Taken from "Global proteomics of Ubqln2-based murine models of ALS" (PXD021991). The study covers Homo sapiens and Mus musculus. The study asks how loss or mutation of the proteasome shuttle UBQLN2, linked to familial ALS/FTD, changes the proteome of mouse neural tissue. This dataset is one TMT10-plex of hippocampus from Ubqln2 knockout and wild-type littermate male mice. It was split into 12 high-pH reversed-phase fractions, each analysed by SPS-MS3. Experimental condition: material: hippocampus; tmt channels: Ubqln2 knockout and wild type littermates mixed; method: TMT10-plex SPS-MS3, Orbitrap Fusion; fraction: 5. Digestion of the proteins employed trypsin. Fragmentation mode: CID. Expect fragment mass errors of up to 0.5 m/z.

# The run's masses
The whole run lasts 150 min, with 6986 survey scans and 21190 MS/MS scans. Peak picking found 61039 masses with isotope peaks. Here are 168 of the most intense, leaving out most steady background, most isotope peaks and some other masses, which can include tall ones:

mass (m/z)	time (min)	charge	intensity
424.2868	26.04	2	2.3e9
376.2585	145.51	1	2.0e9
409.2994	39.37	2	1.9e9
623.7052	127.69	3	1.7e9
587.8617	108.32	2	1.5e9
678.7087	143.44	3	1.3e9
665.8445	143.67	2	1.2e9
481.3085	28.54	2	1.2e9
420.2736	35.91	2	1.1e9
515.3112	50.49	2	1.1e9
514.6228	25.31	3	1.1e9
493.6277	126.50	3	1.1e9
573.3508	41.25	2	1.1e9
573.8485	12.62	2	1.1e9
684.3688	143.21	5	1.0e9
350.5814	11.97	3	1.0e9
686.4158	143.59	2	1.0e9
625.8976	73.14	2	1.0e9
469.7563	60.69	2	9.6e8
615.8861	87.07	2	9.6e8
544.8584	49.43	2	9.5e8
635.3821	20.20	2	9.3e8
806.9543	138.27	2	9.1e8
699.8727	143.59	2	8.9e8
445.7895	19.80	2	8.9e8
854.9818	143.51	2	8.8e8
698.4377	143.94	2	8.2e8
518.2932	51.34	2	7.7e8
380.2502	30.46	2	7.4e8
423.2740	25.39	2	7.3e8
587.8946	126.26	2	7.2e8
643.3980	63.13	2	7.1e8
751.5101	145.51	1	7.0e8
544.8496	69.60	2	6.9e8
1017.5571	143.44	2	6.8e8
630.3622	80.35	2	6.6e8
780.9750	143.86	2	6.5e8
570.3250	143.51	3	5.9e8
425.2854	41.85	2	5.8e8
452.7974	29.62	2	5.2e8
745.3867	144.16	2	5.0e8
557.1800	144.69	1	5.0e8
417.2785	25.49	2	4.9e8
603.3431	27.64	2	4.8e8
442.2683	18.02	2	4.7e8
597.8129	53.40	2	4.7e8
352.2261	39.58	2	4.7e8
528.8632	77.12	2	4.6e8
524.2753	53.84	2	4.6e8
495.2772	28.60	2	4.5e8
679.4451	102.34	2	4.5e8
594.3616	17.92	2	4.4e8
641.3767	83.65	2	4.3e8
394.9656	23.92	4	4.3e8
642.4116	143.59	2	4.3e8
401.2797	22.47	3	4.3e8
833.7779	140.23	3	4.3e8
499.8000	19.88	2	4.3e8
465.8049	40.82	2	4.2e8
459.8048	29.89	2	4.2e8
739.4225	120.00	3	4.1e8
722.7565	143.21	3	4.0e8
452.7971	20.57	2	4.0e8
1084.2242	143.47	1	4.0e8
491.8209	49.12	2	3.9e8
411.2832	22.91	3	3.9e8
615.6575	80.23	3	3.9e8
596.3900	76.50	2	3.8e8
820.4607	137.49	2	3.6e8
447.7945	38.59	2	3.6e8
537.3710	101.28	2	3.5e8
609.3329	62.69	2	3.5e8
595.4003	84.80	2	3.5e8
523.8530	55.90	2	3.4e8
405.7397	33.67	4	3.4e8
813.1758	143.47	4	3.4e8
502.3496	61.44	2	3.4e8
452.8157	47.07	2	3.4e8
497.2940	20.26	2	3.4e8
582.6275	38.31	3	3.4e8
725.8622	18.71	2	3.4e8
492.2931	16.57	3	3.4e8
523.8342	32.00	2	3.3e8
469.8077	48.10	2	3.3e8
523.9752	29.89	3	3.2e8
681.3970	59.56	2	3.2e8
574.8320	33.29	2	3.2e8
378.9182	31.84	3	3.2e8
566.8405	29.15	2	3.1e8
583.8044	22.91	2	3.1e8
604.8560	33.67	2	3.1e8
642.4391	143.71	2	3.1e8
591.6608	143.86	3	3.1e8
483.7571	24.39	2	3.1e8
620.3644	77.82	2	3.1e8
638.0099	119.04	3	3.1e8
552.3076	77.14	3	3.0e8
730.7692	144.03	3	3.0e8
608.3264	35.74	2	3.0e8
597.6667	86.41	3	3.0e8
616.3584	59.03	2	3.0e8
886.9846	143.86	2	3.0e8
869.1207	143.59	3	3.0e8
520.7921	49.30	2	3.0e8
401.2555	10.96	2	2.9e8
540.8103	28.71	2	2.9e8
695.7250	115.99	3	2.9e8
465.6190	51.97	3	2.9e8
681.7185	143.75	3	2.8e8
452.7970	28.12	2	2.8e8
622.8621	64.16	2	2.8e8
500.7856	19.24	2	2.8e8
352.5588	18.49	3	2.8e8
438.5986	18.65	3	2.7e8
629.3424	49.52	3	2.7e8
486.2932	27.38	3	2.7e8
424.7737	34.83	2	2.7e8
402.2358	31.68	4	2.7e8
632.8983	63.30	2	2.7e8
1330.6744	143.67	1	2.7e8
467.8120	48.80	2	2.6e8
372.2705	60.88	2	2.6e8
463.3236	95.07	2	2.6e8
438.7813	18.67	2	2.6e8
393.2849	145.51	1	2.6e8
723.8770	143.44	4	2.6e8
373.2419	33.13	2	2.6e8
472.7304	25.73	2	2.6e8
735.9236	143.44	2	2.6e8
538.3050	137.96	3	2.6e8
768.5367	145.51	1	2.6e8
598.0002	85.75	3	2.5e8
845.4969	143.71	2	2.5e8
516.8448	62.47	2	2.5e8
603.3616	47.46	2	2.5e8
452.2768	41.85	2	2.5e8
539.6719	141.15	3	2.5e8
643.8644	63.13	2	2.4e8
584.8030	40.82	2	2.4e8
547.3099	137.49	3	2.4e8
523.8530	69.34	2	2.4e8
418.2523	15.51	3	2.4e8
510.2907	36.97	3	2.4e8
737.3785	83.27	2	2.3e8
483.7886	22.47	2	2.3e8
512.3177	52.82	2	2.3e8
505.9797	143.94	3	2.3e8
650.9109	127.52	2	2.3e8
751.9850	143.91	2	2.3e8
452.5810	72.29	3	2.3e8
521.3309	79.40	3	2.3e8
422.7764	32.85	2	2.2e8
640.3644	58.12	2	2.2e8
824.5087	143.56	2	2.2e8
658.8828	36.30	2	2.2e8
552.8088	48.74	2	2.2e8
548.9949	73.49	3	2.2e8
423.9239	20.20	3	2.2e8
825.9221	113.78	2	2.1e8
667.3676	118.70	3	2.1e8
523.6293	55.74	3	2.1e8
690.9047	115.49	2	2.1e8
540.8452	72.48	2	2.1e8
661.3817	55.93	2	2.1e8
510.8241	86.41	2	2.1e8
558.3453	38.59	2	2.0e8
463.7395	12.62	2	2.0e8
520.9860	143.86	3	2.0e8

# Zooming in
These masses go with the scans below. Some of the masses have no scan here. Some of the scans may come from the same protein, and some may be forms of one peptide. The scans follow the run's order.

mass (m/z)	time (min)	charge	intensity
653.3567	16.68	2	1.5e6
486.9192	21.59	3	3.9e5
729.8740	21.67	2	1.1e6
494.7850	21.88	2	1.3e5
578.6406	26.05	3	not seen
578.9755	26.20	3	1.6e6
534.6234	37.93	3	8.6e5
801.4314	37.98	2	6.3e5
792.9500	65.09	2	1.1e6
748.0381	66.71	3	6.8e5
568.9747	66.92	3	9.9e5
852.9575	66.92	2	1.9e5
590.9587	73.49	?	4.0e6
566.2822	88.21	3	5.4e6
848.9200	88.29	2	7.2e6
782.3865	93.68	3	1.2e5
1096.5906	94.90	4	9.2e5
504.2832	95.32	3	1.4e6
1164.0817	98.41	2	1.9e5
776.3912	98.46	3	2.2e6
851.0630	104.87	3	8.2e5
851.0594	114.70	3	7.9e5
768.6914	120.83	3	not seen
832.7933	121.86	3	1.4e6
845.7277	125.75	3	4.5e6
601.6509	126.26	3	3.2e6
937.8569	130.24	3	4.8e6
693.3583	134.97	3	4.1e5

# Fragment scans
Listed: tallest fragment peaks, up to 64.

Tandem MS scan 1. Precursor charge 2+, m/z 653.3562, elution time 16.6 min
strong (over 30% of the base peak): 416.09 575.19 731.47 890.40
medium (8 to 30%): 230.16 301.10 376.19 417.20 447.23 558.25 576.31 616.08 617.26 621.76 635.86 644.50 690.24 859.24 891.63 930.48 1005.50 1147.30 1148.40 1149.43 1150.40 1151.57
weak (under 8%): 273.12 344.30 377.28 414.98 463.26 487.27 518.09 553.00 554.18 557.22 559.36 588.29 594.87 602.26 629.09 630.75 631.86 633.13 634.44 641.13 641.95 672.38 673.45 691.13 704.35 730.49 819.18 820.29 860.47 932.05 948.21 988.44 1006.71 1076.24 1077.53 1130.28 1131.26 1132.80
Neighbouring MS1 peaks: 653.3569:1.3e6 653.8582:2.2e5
Fragment ions:
376.19  y(1) +K[TMT6plex]
447.23  y(2) +A
575.19  y(3) +Q
690.24  y(4) +D
890.40  y(6) +AE
1005.50  y(7) +D
301.10  b(1) +[TMT6plex]-A
416.09  b(2) +D
487.27  b(3) +A
616.08  b(4) +E
731.47  b(5) +D
859.24  b(6) +Q
930.48  b(7) +A
557.22  y(3)-H2O
558.25  y(3)-NH3
672.38  y(4)-H2O
988.44  y(7)-NH3
273.12  a(1)
588.29  a(4)
644.50  precursor-H2O++
377.28  y(1) isotope
417.20  b(2) isotope
559.36  y(3)-NH3 isotope
576.31  y(3) isotope
691.13  y(4) isotope
Ranking: {"[TMT6plex]-ADAEDQAK[TMT6plex]": "firm, 99%"}
Protein: Na(+)/dicarboxylate cotransporter 3 (Slc13a3, Q91Y63)

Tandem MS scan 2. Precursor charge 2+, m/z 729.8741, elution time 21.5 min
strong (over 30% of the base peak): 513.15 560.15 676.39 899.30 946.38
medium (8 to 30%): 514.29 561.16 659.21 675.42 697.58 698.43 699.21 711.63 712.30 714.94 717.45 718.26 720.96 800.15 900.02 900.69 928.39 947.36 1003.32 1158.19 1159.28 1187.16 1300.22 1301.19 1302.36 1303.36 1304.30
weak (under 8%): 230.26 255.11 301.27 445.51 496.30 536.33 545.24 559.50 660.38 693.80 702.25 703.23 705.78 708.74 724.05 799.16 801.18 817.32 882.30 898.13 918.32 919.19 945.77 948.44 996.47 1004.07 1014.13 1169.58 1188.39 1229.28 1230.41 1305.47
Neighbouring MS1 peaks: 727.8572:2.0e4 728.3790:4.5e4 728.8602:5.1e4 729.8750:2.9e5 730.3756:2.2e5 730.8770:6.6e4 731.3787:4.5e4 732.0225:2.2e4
Fragment ions:
513.15  y(5)
800.15  y(8) +ASE
899.30  y(9) +V
560.15  b(4)
659.21  b(5) +V
817.32  b(7) +AS
946.38  b(8) +E
1003.32  b(9) +G
255.11  y(2)-NH3
882.30  y(9)-NH3
996.47  y(10)-H2O
712.30  b(6)-H2O
928.39  b(8)-H2O
1169.58  b(11)-H2O
702.25  a(6)
918.32  a(8)
720.96  precursor-H2O++
514.29  y(5) isotope
561.16  b(4) isotope
660.38  b(5) isotope
801.18  y(8) isotope
947.36  b(8) isotope
Ranking: {"[TMT6plex]-AGSDVASEGPSPR": "firm, 99%"}
Protein: Transmembrane protein 229A (Tmem229a, B9EJI9)

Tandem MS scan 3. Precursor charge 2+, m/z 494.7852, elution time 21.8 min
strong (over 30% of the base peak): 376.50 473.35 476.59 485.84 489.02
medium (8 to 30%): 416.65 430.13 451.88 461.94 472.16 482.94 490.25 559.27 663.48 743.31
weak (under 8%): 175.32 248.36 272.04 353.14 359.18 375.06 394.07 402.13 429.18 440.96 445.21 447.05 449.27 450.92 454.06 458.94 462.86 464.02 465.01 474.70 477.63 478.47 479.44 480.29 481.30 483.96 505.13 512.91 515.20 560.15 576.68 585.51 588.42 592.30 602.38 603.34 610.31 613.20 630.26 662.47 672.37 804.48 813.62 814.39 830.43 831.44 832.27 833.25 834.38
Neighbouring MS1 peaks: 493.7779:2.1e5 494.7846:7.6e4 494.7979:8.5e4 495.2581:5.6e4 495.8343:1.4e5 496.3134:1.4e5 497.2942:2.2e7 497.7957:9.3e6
Fragment ions:
430.13  y(4)
630.26  y(6) +IS
359.18  b(1) +[TMT6plex]-E
472.16  b(2) +I
559.27  b(3) +S
743.31  b(5) +SP
814.39  b(6) +A
613.20  y(6)-NH3
485.84  precursor-H2O++
560.15  b(3) isotope
Ranking: {"[TMT6plex]-EISSPAR": "tentative, 40%", "[TMT6plex]-EAELAAR": "speculative, 20%"}
The fragments do not clearly separate these candidates.

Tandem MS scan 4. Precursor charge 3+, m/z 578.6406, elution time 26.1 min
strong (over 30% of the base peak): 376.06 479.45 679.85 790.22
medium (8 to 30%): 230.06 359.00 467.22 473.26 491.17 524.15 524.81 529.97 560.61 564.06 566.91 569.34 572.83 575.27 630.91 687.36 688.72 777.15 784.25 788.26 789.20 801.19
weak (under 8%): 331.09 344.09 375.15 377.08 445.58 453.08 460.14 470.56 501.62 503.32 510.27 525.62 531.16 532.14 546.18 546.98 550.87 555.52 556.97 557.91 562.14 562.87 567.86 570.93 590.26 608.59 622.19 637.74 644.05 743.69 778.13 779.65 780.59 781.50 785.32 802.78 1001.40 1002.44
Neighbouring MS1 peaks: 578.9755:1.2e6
Fragment ions:
376.06  y(1) +K[TMT6plex]
491.17  y(2) +D
590.26  y(3) +V
687.36  y(4) +P
801.19  y(5) +N
479.45  y(6)++ +R
637.74  y(9)++ +DSD
688.72  y(10)++ +T
359.00  b(1) +[TMT6plex]-E
460.14  b(2) +T
777.15  b(5) +DSD
467.22  b(6)++ +R
524.15  b(7)++ +N
622.19  b(9)++ +PV
679.85  b(10)++ +D
784.25  y(5)-NH3
331.09  a(1)
564.06  b(8)-NH3++ or b(8)-H2O++
377.08  y(1) isotope
778.13  b(5) isotope
785.32  y(5)-NH3 isotope
Ranking: {"[TMT6plex]-ETDSDRNPVDK[TMT6plex]": "firm, 99%"}
Protein: RNA binding motif protein 6 (Rbm6, S4R1W5)

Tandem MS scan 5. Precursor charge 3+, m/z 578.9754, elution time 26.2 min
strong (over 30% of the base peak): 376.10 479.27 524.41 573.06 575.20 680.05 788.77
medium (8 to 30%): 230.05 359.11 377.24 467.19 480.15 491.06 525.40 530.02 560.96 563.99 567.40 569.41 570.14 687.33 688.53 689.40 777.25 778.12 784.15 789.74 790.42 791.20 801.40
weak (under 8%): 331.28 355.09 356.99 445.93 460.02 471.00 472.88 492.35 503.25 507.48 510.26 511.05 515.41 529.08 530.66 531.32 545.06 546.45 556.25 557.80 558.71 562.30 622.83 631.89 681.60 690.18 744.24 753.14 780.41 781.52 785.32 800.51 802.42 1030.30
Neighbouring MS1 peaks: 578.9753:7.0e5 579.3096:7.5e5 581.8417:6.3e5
Fragment ions:
376.10  y(1) +K[TMT6plex]
687.33  y(4) +PVD
801.40  y(5) +N
479.27  y(6)++ +R
688.53  y(10)++
359.11  b(1) +[TMT6plex]-E
575.20  b(3) +TD
777.25  b(5) +SD
467.19  b(6)++ +R
524.41  b(7)++ +N
680.05  b(10)++ +PVD
377.24  y(1) isotope
778.12  b(5) isotope
Ranking: {"[TMT6plex]-ETDSDRNPVDK[TMT6plex] at M+1": "firm, 99%"}
Protein: RNA binding motif protein 6 (Rbm6, S4R1W5)

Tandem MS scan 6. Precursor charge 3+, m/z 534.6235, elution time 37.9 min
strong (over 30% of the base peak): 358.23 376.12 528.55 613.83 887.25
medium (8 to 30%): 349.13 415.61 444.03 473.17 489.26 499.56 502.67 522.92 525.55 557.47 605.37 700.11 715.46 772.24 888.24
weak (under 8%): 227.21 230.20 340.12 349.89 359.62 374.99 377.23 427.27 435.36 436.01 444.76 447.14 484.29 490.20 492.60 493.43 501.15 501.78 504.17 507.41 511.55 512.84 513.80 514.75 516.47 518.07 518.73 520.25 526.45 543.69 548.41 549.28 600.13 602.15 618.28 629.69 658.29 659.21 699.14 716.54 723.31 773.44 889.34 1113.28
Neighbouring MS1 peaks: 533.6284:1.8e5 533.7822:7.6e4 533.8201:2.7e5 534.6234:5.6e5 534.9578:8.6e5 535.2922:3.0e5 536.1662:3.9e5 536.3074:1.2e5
Fragment ions:
376.12  y(1) +K[TMT6plex]
489.26  y(2) +L
618.28  y(3) +E
715.46  y(4) +P
415.61  y(5)++ +D
629.69  y(9)++
473.17  b(2) +[TMT6plex]-NE
658.29  b(4) +NA
772.24  b(5) +N
887.25  b(6) +D
444.03  b(6)++
492.60  b(7)++ +P
557.47  b(8)++ +E
613.83  b(9)++ +L
358.23  y(4)++ or y(1)-H2O
528.55  precursor-H2O+++
377.23  y(1) isotope
490.20  y(2) isotope
659.21  b(4) isotope
716.54  y(4) isotope
773.44  b(5) isotope
888.24  b(6) isotope
Ranking: {"[TMT6plex]-NENANDPELK[TMT6plex]": "firm, 99%"}
Protein: DnaJ homolog subfamily C member 10 (Dnajc10, Q9DC23)

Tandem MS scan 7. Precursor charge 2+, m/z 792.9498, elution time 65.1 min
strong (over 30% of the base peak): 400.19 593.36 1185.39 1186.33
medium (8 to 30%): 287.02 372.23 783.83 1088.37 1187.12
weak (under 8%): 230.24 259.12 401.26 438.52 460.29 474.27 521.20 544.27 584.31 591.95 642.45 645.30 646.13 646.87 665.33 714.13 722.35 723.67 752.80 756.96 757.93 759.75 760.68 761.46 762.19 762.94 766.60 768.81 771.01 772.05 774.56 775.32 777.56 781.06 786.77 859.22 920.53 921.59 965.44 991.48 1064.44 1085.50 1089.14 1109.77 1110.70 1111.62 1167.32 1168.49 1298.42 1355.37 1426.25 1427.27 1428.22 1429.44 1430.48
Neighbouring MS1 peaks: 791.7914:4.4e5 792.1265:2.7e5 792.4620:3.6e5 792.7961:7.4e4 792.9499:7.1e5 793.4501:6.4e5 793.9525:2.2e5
Fragment ions:
521.20  y(5)
991.48  y(11)
1088.37  y(12) +P
1185.39  y(13) +P
593.36  y(13)++
287.02  b(1) +[TMT6plex]-G
400.19  b(2) +L
665.33  b(5) +PPA
722.35  b(6) +G
965.44  b(9) +ATA
1064.44  b(10) +V
1168.49  y(13)-NH3
259.12  a(1)
372.23  a(2)
783.83  precursor-H2O++
401.26  b(2) isotope
1186.33  y(13) isotope
Ranking: {"[TMT6plex]-GLPPAGATAVSTASR": "firm, 99%"}
Protein: PNMA family member 8B (Pnma8b, G3X9N3)

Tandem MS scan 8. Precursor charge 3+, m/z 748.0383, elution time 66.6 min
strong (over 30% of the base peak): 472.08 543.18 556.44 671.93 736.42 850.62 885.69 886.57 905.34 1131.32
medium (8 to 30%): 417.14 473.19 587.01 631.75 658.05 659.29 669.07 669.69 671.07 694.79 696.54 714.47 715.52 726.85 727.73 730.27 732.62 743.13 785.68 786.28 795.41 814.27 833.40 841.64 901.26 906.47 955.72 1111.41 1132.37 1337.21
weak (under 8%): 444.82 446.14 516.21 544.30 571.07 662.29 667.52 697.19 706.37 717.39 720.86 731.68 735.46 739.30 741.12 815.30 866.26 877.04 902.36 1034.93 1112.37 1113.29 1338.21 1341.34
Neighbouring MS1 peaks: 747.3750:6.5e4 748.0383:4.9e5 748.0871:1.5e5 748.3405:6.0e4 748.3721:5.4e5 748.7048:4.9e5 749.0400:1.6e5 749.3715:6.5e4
Fragment ions:
472.08  y(4)
543.18  y(5) +A
743.13  y(7) +AE
814.27  y(8) +A
901.26  y(9) +S
1111.41  y(11) +PL
556.44  y(11)++
669.69  y(13)++ +PE
516.21  b(3) +[TMT6plex]-SQA
905.34  b(7)
1131.32  b(9) +PE
671.07  b(11)++ +PL
785.68  b(14)++ +SAA
850.62  b(15)++ +E
885.69  b(16)++ +A
662.29  b(11)-H2O++
417.14  a(2)
473.19  y(4) isotope
544.30  y(5) isotope
815.30  y(8) isotope
902.36  y(9) isotope
906.47  b(7) isotope
1112.37  y(11) isotope
1132.37  b(9) isotope
Ranking: {"[TMT6plex]-SQAAASC[Carbamidomethyl]PEPLSAAEAPAER": "firm, 99%"}
Protein: Transmembrane protein 229A (Tmem229a, B9EJI9)

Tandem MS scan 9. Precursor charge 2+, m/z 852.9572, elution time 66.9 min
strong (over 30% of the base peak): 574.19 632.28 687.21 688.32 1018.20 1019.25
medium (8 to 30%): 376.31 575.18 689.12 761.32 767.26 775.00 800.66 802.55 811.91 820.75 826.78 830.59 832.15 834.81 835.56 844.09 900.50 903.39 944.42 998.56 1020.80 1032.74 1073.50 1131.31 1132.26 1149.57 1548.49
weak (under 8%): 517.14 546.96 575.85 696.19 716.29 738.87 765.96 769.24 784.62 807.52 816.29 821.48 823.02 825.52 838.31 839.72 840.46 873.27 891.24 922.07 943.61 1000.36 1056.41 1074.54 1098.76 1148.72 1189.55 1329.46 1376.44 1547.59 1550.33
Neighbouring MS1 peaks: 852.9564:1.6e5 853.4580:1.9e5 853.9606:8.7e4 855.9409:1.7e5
Fragment ions:
376.31  y(1) +K[TMT6plex]
574.19  y(3) +PT
687.21  y(4) +L
802.55  y(5) +D
873.27  y(6) +A
944.42  y(7) +A
1073.50  y(8) +E
517.14  b(3) +[TMT6plex]-SAE
632.28  b(4) +D
761.32  b(5) +E
832.15  b(6) +A
903.39  b(7) +A
1018.20  b(8) +D
1131.31  b(9) +L
1329.46  b(11) +PT
1056.41  y(8)-NH3
1000.36  b(8)-H2O
844.09  precursor-H2O++
575.18  y(3) isotope
688.32  y(4) isotope
1019.25  b(8) isotope
1074.54  y(8) isotope
1132.26  b(9) isotope
Ranking: {"[TMT6plex]-SAEDEAADLPTK[TMT6plex]": "firm, 99%"}
Protein: PEST proteolytic signal-containing nuclear protein (Pcnp, Q6P8I4)

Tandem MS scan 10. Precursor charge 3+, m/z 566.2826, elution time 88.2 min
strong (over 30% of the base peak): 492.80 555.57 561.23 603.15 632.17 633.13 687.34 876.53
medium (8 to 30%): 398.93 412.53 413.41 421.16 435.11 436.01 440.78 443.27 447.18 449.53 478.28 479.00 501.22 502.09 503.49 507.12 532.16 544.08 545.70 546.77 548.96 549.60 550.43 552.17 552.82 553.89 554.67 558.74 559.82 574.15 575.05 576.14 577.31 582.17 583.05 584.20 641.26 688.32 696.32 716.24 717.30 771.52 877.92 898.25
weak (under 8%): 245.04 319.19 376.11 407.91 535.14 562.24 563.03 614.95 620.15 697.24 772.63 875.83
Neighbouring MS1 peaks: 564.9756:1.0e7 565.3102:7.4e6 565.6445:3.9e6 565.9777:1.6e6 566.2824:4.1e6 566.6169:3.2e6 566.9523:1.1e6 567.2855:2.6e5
Fragment ions:
435.11  y(3) +PYR
582.17  y(4) +F
696.32  y(5) +N
449.53  y(7)++ +NS
443.27  b(2) +[TMT6plex]-NV
501.22  b(7)++
632.17  b(9)++ +NF
Ranking: {"[TMT6plex]-NVMPENSNFPYR": "good, 90%"}
Protein: Adenylate kinase isoenzyme 5 (Ak5, Q920P5)

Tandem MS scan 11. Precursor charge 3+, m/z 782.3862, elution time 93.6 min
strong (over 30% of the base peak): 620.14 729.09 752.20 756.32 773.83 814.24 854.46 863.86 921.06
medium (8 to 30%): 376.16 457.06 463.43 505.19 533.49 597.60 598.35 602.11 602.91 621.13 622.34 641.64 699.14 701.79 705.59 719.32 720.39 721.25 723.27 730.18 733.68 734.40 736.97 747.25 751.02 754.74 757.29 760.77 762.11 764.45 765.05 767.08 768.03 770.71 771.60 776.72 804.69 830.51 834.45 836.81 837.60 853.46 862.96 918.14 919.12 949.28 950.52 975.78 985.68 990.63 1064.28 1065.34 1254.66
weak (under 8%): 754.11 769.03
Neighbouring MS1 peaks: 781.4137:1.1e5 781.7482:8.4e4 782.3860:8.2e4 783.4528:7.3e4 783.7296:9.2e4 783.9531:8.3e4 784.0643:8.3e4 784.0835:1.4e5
Fragment ions:
376.16  y(1) +K[TMT6plex]
505.19  y(2) +E
620.14  y(3) +D
719.32  y(4) +V
834.45  y(5) +D
949.28  y(6) +D
1064.28  y(7) +D
754.74  y(11)++
1065.34  b(7)
533.49  b(7)++
597.60  b(8)++ +E
699.14  b(10)++ +SD
756.32  b(11)++ +D
814.24  b(12)++ +D
863.86  b(13)++ +V
921.06  b(14)++ +D
985.68  b(15)++ +E
854.46  b(13)-H2O++
621.13  y(3) isotope
Ranking: {"[TMT6plex]-LLHEDLDESDDDVDEK[TMT6plex]": "firm, 99%"}
Protein: Arf-GAP with SH3 domain, ANK repeat and PH domain-containing protein 2 (Asap2, Q7SIG6)

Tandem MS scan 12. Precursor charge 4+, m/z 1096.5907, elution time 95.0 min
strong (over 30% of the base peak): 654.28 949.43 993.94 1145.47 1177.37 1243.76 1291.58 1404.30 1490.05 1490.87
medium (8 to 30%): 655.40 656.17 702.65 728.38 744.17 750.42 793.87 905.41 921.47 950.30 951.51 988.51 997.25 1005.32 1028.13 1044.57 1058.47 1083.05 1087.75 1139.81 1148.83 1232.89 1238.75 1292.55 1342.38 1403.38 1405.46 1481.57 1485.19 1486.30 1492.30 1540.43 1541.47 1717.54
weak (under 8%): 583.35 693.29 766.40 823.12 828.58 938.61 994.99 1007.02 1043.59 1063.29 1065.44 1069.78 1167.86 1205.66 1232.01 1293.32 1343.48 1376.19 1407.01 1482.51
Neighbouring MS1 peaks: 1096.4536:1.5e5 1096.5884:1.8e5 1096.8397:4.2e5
Fragment ions:
793.87  y(11)++
1043.59  y(16)++
1177.37  y(19)++ +GLP
1291.58  y(21)++ +TQ
1490.05  y(25)++
993.94  y(25)+++
1717.54  y(29)++
1145.47  y(29)+++
1243.76  y(32)+++ +PPT
1342.38  y(35)+++ +PQA
583.35  b(3) +[TMT6plex]-QPQ
654.28  b(4) +A
949.43  b(7) +PPT
1232.01  y(20)-H2O++
921.47  a(7)
1148.83  y(18)++ or b(20)++
655.40  b(4) isotope
950.30  b(7) isotope
Ranking: {"[TMT6plex]-QPQAPPTPQQTPATQTQGLPTQAQATPQHQQQHLLK[TMT6plex] at M+1": "fair, 80%"}
Protein: AP2-associated protein kinase 1 (Aak1, Q3UHJ0), if the peptide is right

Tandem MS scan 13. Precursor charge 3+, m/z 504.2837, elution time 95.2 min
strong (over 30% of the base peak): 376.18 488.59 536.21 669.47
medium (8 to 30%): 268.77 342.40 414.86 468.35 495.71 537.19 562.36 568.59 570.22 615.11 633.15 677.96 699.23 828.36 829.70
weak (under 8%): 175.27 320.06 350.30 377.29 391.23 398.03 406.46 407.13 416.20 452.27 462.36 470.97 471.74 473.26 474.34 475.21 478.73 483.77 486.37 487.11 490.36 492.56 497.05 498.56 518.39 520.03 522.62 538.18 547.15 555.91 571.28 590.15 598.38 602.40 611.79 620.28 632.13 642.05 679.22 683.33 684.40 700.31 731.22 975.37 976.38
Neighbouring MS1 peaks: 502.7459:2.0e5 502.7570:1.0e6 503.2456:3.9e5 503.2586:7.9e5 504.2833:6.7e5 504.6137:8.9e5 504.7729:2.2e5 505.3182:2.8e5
Fragment ions:
376.18  y(1) +K[TMT6plex]
536.21  y(2) +C[Carbamidomethyl]
268.77  y(2)++
683.33  y(3) +F
342.40  y(3)++
570.22  b(4)
699.23  b(5) +E
350.30  b(5)++
828.36  b(6) +E
414.86  b(6)++
975.37  b(7) +F
488.59  b(7)++
568.59  b(8)++ +C[Carbamidomethyl]
377.29  y(1) isotope
537.19  y(2) isotope
571.28  b(4) isotope
700.31  b(5) isotope
976.38  b(7) isotope
Ranking: {"[TMT6plex]-AVAVEEFC[Carbamidomethyl]K[TMT6plex]": "fair, 80%", "[TMT6plex]-QIDLEFC[Carbamidomethyl]K[TMT6plex]": "speculative, 15%"}
The fragments do not clearly separate these candidates.
Protein: Palmitoyl-protein thioesterase ABHD10, mitochondrial (Abhd10, Q6PE15), if the peptide is right

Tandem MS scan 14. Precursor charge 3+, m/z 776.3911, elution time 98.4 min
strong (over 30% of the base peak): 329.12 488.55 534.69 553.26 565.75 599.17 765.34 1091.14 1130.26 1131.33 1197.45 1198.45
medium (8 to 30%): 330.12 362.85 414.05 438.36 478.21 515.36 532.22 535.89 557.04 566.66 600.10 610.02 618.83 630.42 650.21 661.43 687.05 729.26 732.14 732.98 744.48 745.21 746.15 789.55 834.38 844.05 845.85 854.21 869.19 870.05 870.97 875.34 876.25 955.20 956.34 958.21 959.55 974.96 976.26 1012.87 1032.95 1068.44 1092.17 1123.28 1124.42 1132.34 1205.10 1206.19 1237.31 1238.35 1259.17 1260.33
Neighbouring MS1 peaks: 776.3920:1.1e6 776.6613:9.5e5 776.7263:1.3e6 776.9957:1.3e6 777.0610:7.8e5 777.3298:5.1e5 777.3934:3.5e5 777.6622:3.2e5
Fragment ions:
532.22  y(4)
732.14  y(6) +AE
1130.26  y(10)
565.75  y(10)++
630.42  y(11)++ +E
687.05  y(12)++ +L
844.05  y(15)++ +EGQ
329.12  b(1) +[TMT6plex]-V
955.20  b(8)
1068.44  b(9) +L
534.69  b(9)++
1197.45  b(10) +E
599.17  b(10)++
Ranking: {"[TMT6plex]-VPGSAEGQLEPETAAEEVER": "good, 90%"}
Protein: Transmembrane protein 132A (Tmem132a, Q922P8)

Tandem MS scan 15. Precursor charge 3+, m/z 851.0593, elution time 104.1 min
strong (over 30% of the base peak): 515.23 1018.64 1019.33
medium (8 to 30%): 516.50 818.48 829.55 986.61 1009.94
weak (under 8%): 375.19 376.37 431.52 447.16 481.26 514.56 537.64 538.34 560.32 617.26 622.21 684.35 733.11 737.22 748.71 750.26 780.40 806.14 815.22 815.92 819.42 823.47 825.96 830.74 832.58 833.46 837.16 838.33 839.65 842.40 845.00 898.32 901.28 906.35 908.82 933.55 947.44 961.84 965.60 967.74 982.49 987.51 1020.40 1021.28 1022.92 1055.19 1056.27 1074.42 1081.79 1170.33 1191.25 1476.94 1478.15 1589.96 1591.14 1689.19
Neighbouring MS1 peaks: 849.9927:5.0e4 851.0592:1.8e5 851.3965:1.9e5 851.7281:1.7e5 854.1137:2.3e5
Fragment ions:
622.21  y(5)
737.22  y(6) +D
1170.33  y(10)
1019.33  y(17)++
515.23  b(3) +[TMT6plex]-IGD
375.19  b(5)++ +PH
481.26  b(7)++ +LV
965.60  b(15)++
1009.94  y(17)-H2O++
Ranking: {"[TMT6plex]-IGDPHLVIC[Carbamidomethyl]M[Oxidation]DC[Carbamidomethyl]SADTMTNR": "firm, 99%"}
Protein: Adenylate kinase isoenzyme 5 (Ak5, Q920P5)

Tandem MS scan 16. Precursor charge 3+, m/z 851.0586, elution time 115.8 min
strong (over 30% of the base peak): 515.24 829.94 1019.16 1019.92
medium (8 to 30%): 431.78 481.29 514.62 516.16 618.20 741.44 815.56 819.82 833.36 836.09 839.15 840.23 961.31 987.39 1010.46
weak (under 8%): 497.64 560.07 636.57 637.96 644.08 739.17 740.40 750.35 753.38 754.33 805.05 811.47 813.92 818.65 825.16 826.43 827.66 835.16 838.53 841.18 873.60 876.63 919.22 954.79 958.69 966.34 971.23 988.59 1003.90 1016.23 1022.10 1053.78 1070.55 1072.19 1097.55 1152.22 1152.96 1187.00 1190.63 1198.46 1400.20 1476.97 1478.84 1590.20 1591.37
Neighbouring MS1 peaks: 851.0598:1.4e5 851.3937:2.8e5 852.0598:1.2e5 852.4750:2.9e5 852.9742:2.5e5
The same precursor as scan 15, but 12 min later. A modification may sit on another residue here, which would move the fragments between the two sites. Shared peaks include scan 15's b(3), b(7)++ and y(17)++.
Fragment ions:
753.38  y(6)
739.17  y(12)++
1019.16  y(17)++
515.24  b(3) +[TMT6plex]-IGD
431.78  b(6)++ +PHL
481.29  b(7)++ +V
618.20  b(9)++ +IC[Carbamidomethyl]
961.31  y(16)-H2O++ or b(7)
516.16  b(3) isotope
Ranking: {"[TMT6plex]-IGDPHLVIC[Carbamidomethyl]MDC[Carbamidomethyl]SADTM[Oxidation]TNR": "fair, 75%", "[TMT6plex]-IGDPHLVIC[Carbamidomethyl]M[Oxidation]DC[Carbamidomethyl]SADTMTNR": "speculative, 15%"}
Same sequence; the site is what is uncertain.
Protein: Adenylate kinase isoenzyme 5 (Ak5, Q920P5)

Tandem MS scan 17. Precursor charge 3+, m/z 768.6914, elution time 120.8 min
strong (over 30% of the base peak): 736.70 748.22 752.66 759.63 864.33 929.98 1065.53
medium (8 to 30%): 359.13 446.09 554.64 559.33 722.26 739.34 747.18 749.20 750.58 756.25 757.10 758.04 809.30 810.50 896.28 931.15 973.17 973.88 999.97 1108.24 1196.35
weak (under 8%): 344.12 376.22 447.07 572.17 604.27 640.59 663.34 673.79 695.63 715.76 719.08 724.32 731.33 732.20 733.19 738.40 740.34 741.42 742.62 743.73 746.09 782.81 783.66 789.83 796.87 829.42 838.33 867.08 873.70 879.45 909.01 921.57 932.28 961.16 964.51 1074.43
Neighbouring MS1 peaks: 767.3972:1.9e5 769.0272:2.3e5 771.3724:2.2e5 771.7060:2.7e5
Fragment ions:
359.13  y(3) +AIR
446.09  y(4) +S
559.33  y(5) +I
722.26  y(6) +Y
809.30  y(7) +S
896.28  y(8) +S
1196.35  y(11) +GDQ
344.12  b(1) +[TMT6plex]-N
572.17  b(3) +PM
732.20  b(4) +C[Carbamidomethyl]
961.16  b(6) +DN
1108.24  b(7) +F
554.64  b(7)++
640.59  b(9)++ +GD
748.22  b(11)++ +QS
929.98  b(14)++ +SYI
973.88  b(15)++ +S
1065.53  b(17)++ +AI
695.63  b(10)-H2O++
739.34  b(11)-H2O++
864.33  b(13)-H2O++
999.97  b(16)-H2O++
447.07  y(4) isotope
810.50  y(7) isotope
Ranking: {"[TMT6plex]-NPMC[Carbamidomethyl]DNFGDQSSYISAIR": "firm, 99%"}
Protein: Nuclear RNA export factor 1 (Nxf1, Q99JX7)

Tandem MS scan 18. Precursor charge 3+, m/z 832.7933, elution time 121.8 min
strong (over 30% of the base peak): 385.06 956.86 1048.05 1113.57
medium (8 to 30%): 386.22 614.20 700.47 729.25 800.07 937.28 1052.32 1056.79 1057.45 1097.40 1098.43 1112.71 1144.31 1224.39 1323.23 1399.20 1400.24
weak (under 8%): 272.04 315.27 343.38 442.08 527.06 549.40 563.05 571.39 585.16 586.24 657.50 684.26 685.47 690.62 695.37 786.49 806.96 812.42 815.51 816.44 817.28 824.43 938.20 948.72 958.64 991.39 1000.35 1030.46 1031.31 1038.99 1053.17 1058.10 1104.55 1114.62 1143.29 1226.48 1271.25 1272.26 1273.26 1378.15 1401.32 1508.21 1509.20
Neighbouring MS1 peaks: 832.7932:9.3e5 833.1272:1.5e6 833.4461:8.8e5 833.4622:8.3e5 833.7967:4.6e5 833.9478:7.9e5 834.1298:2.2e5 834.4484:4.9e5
Fragment ions:
272.04  y(2) +PR
385.06  y(3) +L
585.16  y(5) +SL
684.26  y(6) +V
812.42  y(7) +Q
1000.35  y(9) +TS
1097.40  y(10) +P
549.40  y(10)++
1098.43  y(20)++
1030.46  b(8)
1143.29  b(9) +L
700.47  b(11)++ +QQ
956.86  b(16)++
1056.79  b(18)++ +SL
1113.57  b(19)++ +L
527.06  b(3)-NH3
1048.05  b(18)-H2O++ or b(18)-NH3++
386.22  y(3) isotope
586.24  y(5) isotope
Ranking: {"[TMT6plex]-AENIQSGTLQQPTSQVSLLPR": "good, 90%"}
Protein: Kelch-like protein 11 (Klhl11, Q8CE33)

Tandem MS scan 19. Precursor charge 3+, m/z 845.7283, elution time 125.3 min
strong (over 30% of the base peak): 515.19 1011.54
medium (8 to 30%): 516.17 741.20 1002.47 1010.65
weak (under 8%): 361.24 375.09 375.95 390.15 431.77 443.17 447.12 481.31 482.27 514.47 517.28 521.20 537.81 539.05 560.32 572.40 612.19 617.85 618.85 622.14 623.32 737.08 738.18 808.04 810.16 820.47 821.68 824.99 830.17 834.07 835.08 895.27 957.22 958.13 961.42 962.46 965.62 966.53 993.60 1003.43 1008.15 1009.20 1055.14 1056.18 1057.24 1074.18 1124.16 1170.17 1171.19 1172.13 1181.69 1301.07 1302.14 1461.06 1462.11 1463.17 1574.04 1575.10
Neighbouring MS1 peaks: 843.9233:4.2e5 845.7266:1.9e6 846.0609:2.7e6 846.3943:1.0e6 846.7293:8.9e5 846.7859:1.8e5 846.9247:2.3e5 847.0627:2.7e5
Against scan 15, this peptide measures about 15.99 Da lighter. Recurring here: that scan's b(3), b(5)++, b(7)++, y(5), y(6) and y(10).
Fragment ions:
622.14  y(5)
737.08  y(6) +D
808.04  y(7) +A
895.27  y(8) +S
1055.14  y(9) +C[Carbamidomethyl]
1170.17  y(10) +D
1301.07  y(11) +M
962.46  y(16)++
1010.65  y(17)++ +P
515.19  b(3) +[TMT6plex]-IGD
375.09  b(5)++ +PH
431.77  b(6)++ +L
481.31  b(7)++ +V
537.81  b(8)++ +I
617.85  b(9)++ +C[Carbamidomethyl]
741.20  b(11)++ +MD
1002.47  y(17)-NH3++
516.17  b(3) isotope
623.32  y(5) isotope
738.18  y(6) isotope
1056.18  y(9) isotope
1171.19  y(10) isotope
Ranking: {"[TMT6plex]-IGDPHLVIC[Carbamidomethyl]MDC[Carbamidomethyl]SADTMTNR": "firm, 99%"}
Protein: Adenylate kinase isoenzyme 5 (Ak5, Q920P5)

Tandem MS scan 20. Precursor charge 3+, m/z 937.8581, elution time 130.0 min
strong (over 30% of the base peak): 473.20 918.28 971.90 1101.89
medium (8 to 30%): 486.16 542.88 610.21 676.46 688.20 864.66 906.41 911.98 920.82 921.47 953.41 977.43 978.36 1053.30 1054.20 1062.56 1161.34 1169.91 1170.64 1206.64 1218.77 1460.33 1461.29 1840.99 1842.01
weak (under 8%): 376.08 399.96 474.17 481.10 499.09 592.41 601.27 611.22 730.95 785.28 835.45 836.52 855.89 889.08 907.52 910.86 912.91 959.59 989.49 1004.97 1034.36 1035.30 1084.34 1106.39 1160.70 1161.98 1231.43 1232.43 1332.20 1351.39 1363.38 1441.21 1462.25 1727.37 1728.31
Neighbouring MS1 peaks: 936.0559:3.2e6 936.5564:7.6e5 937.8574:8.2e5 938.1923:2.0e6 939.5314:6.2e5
Fragment ions:
376.08  y(1) +K[TMT6plex]
473.20  y(2) +P
601.27  y(3) +Q
688.20  y(4) +S
971.90  y(7) +PSV
486.16  y(7)++
542.88  y(8)++ +L
676.46  y(11)++ +PGL
918.28  y(16)++
1053.30  y(19)++ +QAA
1101.89  y(20)++ +P
1206.64  y(22)++ +PL
399.96  b(4)
610.21  b(6) +PL
835.45  b(8) +PQ
906.41  b(9) +A
977.43  b(10) +A
1034.36  b(11) +G
730.95  b(15)++
864.66  b(18)++ +PGL
1840.99  b(19) +L
921.47  b(19)++
1062.56  b(22)++ +PSV
1169.91  b(24)++ +SQ
1218.77  b(25)++ +P
911.98  b(19)-H2O++
1161.34  b(24)-H2O++
953.41  y(17)++ or y(7)-H2O
474.17  y(2) isotope
611.22  b(6) isotope
836.52  b(8) isotope
907.52  b(9) isotope
978.36  b(10) isotope
1035.30  b(11) isotope
1842.01  b(19) isotope
Ranking: {"ATVQPLPQAAGPSNQPGLLPSVSQPK[TMT6plex]": "firm, 99%"}
Protein: AP2-associated protein kinase 1 (Aak1, Q3UHJ0)

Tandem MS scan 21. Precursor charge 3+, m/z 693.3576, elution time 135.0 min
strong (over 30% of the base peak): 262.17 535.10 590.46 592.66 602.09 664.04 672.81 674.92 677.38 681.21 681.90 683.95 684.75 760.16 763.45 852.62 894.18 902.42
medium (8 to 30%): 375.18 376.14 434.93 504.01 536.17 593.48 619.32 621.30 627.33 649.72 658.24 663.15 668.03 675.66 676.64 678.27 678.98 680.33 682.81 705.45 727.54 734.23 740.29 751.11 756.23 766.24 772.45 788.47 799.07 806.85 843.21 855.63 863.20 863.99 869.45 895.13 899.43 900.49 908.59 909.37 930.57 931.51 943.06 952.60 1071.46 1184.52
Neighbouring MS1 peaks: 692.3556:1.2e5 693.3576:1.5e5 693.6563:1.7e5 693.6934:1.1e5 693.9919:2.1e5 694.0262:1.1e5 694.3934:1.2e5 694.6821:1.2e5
Fragment ions:
262.17  y(2) +SR
375.18  y(3) +L
535.10  y(4) +C[Carbamidomethyl]
663.15  y(5) +Q
734.23  y(6) +A
894.18  y(7) +C[Carbamidomethyl]
504.01  y(8)++ +I
627.33  b(4)
756.23  b(5) +E
869.45  b(6) +I
1071.46  b(8) +SD
1184.52  b(9) +I
592.66  b(9)++
672.81  b(10)++ +C[Carbamidomethyl]
772.45  b(12)++ +AQ
852.62  b(13)++ +C[Carbamidomethyl]
952.60  b(15)++ +LS
664.04  b(10)-H2O++
763.45  b(12)-H2O++
895.13  y(7) isotope
Ranking: {"[TMT6plex]-GLQVEISDIC[Carbamidomethyl]AQC[Carbamidomethyl]LSR": "firm, 99%"}
Protein: Bridge-like lipid transfer protein family member 2 (Bltp2, Q5SYL3)

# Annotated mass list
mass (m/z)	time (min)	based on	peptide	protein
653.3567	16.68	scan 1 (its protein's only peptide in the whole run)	[TMT6plex]-ADAEDQAK[TMT6plex]	Slc13a3 (rests on one peptide)
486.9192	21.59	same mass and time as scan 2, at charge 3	[TMT6plex]-AGSDVASEGPSPR	Tmem229a
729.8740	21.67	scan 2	[TMT6plex]-AGSDVASEGPSPR	Tmem229a
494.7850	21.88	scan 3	[TMT6plex]-EISSPAR (only a guess)	-
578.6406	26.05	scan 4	[TMT6plex]-ETDSDRNPVDK[TMT6plex]	Rbm6
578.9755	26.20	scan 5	[TMT6plex]-ETDSDRNPVDK[TMT6plex] at M+1	Rbm6
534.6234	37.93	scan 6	[TMT6plex]-NENANDPELK[TMT6plex]	Dnajc10
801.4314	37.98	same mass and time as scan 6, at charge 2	[TMT6plex]-NENANDPELK[TMT6plex]	Dnajc10
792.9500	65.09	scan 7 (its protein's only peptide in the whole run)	[TMT6plex]-GLPPAGATAVSTASR	Pnma8b (rests on one peptide)
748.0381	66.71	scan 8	[TMT6plex]-SQAAASC[Carbamidomethyl]PEPLSAAEAPAER	Tmem229a
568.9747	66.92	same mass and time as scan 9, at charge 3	[TMT6plex]-SAEDEAADLPTK[TMT6plex]	Pcnp
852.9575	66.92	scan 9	[TMT6plex]-SAEDEAADLPTK[TMT6plex]	Pcnp
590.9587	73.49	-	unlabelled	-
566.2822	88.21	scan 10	[TMT6plex]-NVMPENSNFPYR	Ak5
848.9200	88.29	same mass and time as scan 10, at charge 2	[TMT6plex]-NVMPENSNFPYR	Ak5
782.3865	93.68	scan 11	[TMT6plex]-LLHEDLDESDDDVDEK[TMT6plex]	Asap2
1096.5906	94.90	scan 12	[TMT6plex]-QPQAPPTPQQTPATQTQGLPTQAQATPQHQQQHLLK[TMT6plex] at M+1 (uncertain)	Aak1, if the peptide is right
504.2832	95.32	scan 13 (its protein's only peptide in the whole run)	[TMT6plex]-AVAVEEFC[Carbamidomethyl]K[TMT6plex] (uncertain)	Abhd10, if the peptide is right (rests on one peptide)
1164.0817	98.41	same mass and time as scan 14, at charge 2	[TMT6plex]-VPGSAEGQLEPETAAEEVER	Tmem132a
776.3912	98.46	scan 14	[TMT6plex]-VPGSAEGQLEPETAAEEVER	Tmem132a
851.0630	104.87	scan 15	[TMT6plex]-IGDPHLVIC[Carbamidomethyl]M[Oxidation]DC[Carbamidomethyl]SADTMTNR	Ak5
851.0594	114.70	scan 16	[TMT6plex]-IGDPHLVIC[Carbamidomethyl]MDC[Carbamidomethyl]SADTM[Oxidation]TNR (site uncertain)	Ak5
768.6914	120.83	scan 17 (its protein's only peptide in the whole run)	[TMT6plex]-NPMC[Carbamidomethyl]DNFGDQSSYISAIR	Nxf1 (rests on one peptide)
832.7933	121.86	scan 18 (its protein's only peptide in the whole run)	[TMT6plex]-AENIQSGTLQQPTSQVSLLPR	Klhl11 (rests on one peptide)
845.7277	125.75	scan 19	[TMT6plex]-IGDPHLVIC[Carbamidomethyl]MDC[Carbamidomethyl]SADTMTNR	Ak5
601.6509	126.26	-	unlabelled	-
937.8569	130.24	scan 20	ATVQPLPQAAGPSNQPGLLPSVSQPK[TMT6plex]	Aak1
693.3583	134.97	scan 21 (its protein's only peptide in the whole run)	[TMT6plex]-GLQVEISDIC[Carbamidomethyl]AQC[Carbamidomethyl]LSR	Bltp2 (rests on one peptide)

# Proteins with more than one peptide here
- Scans 2 and 8: 2 peptides of Transmembrane protein 229A (Tmem229a, B9EJI9). These scans cover residues 2-14 and 29-48 of its 371 residues.
- Scans 10, 15, 16 and 19: 2 peptides of Adenylate kinase isoenzyme 5 (Ak5, Q920P5). These scans cover residues 82-93 and 477-496 of its 562 residues.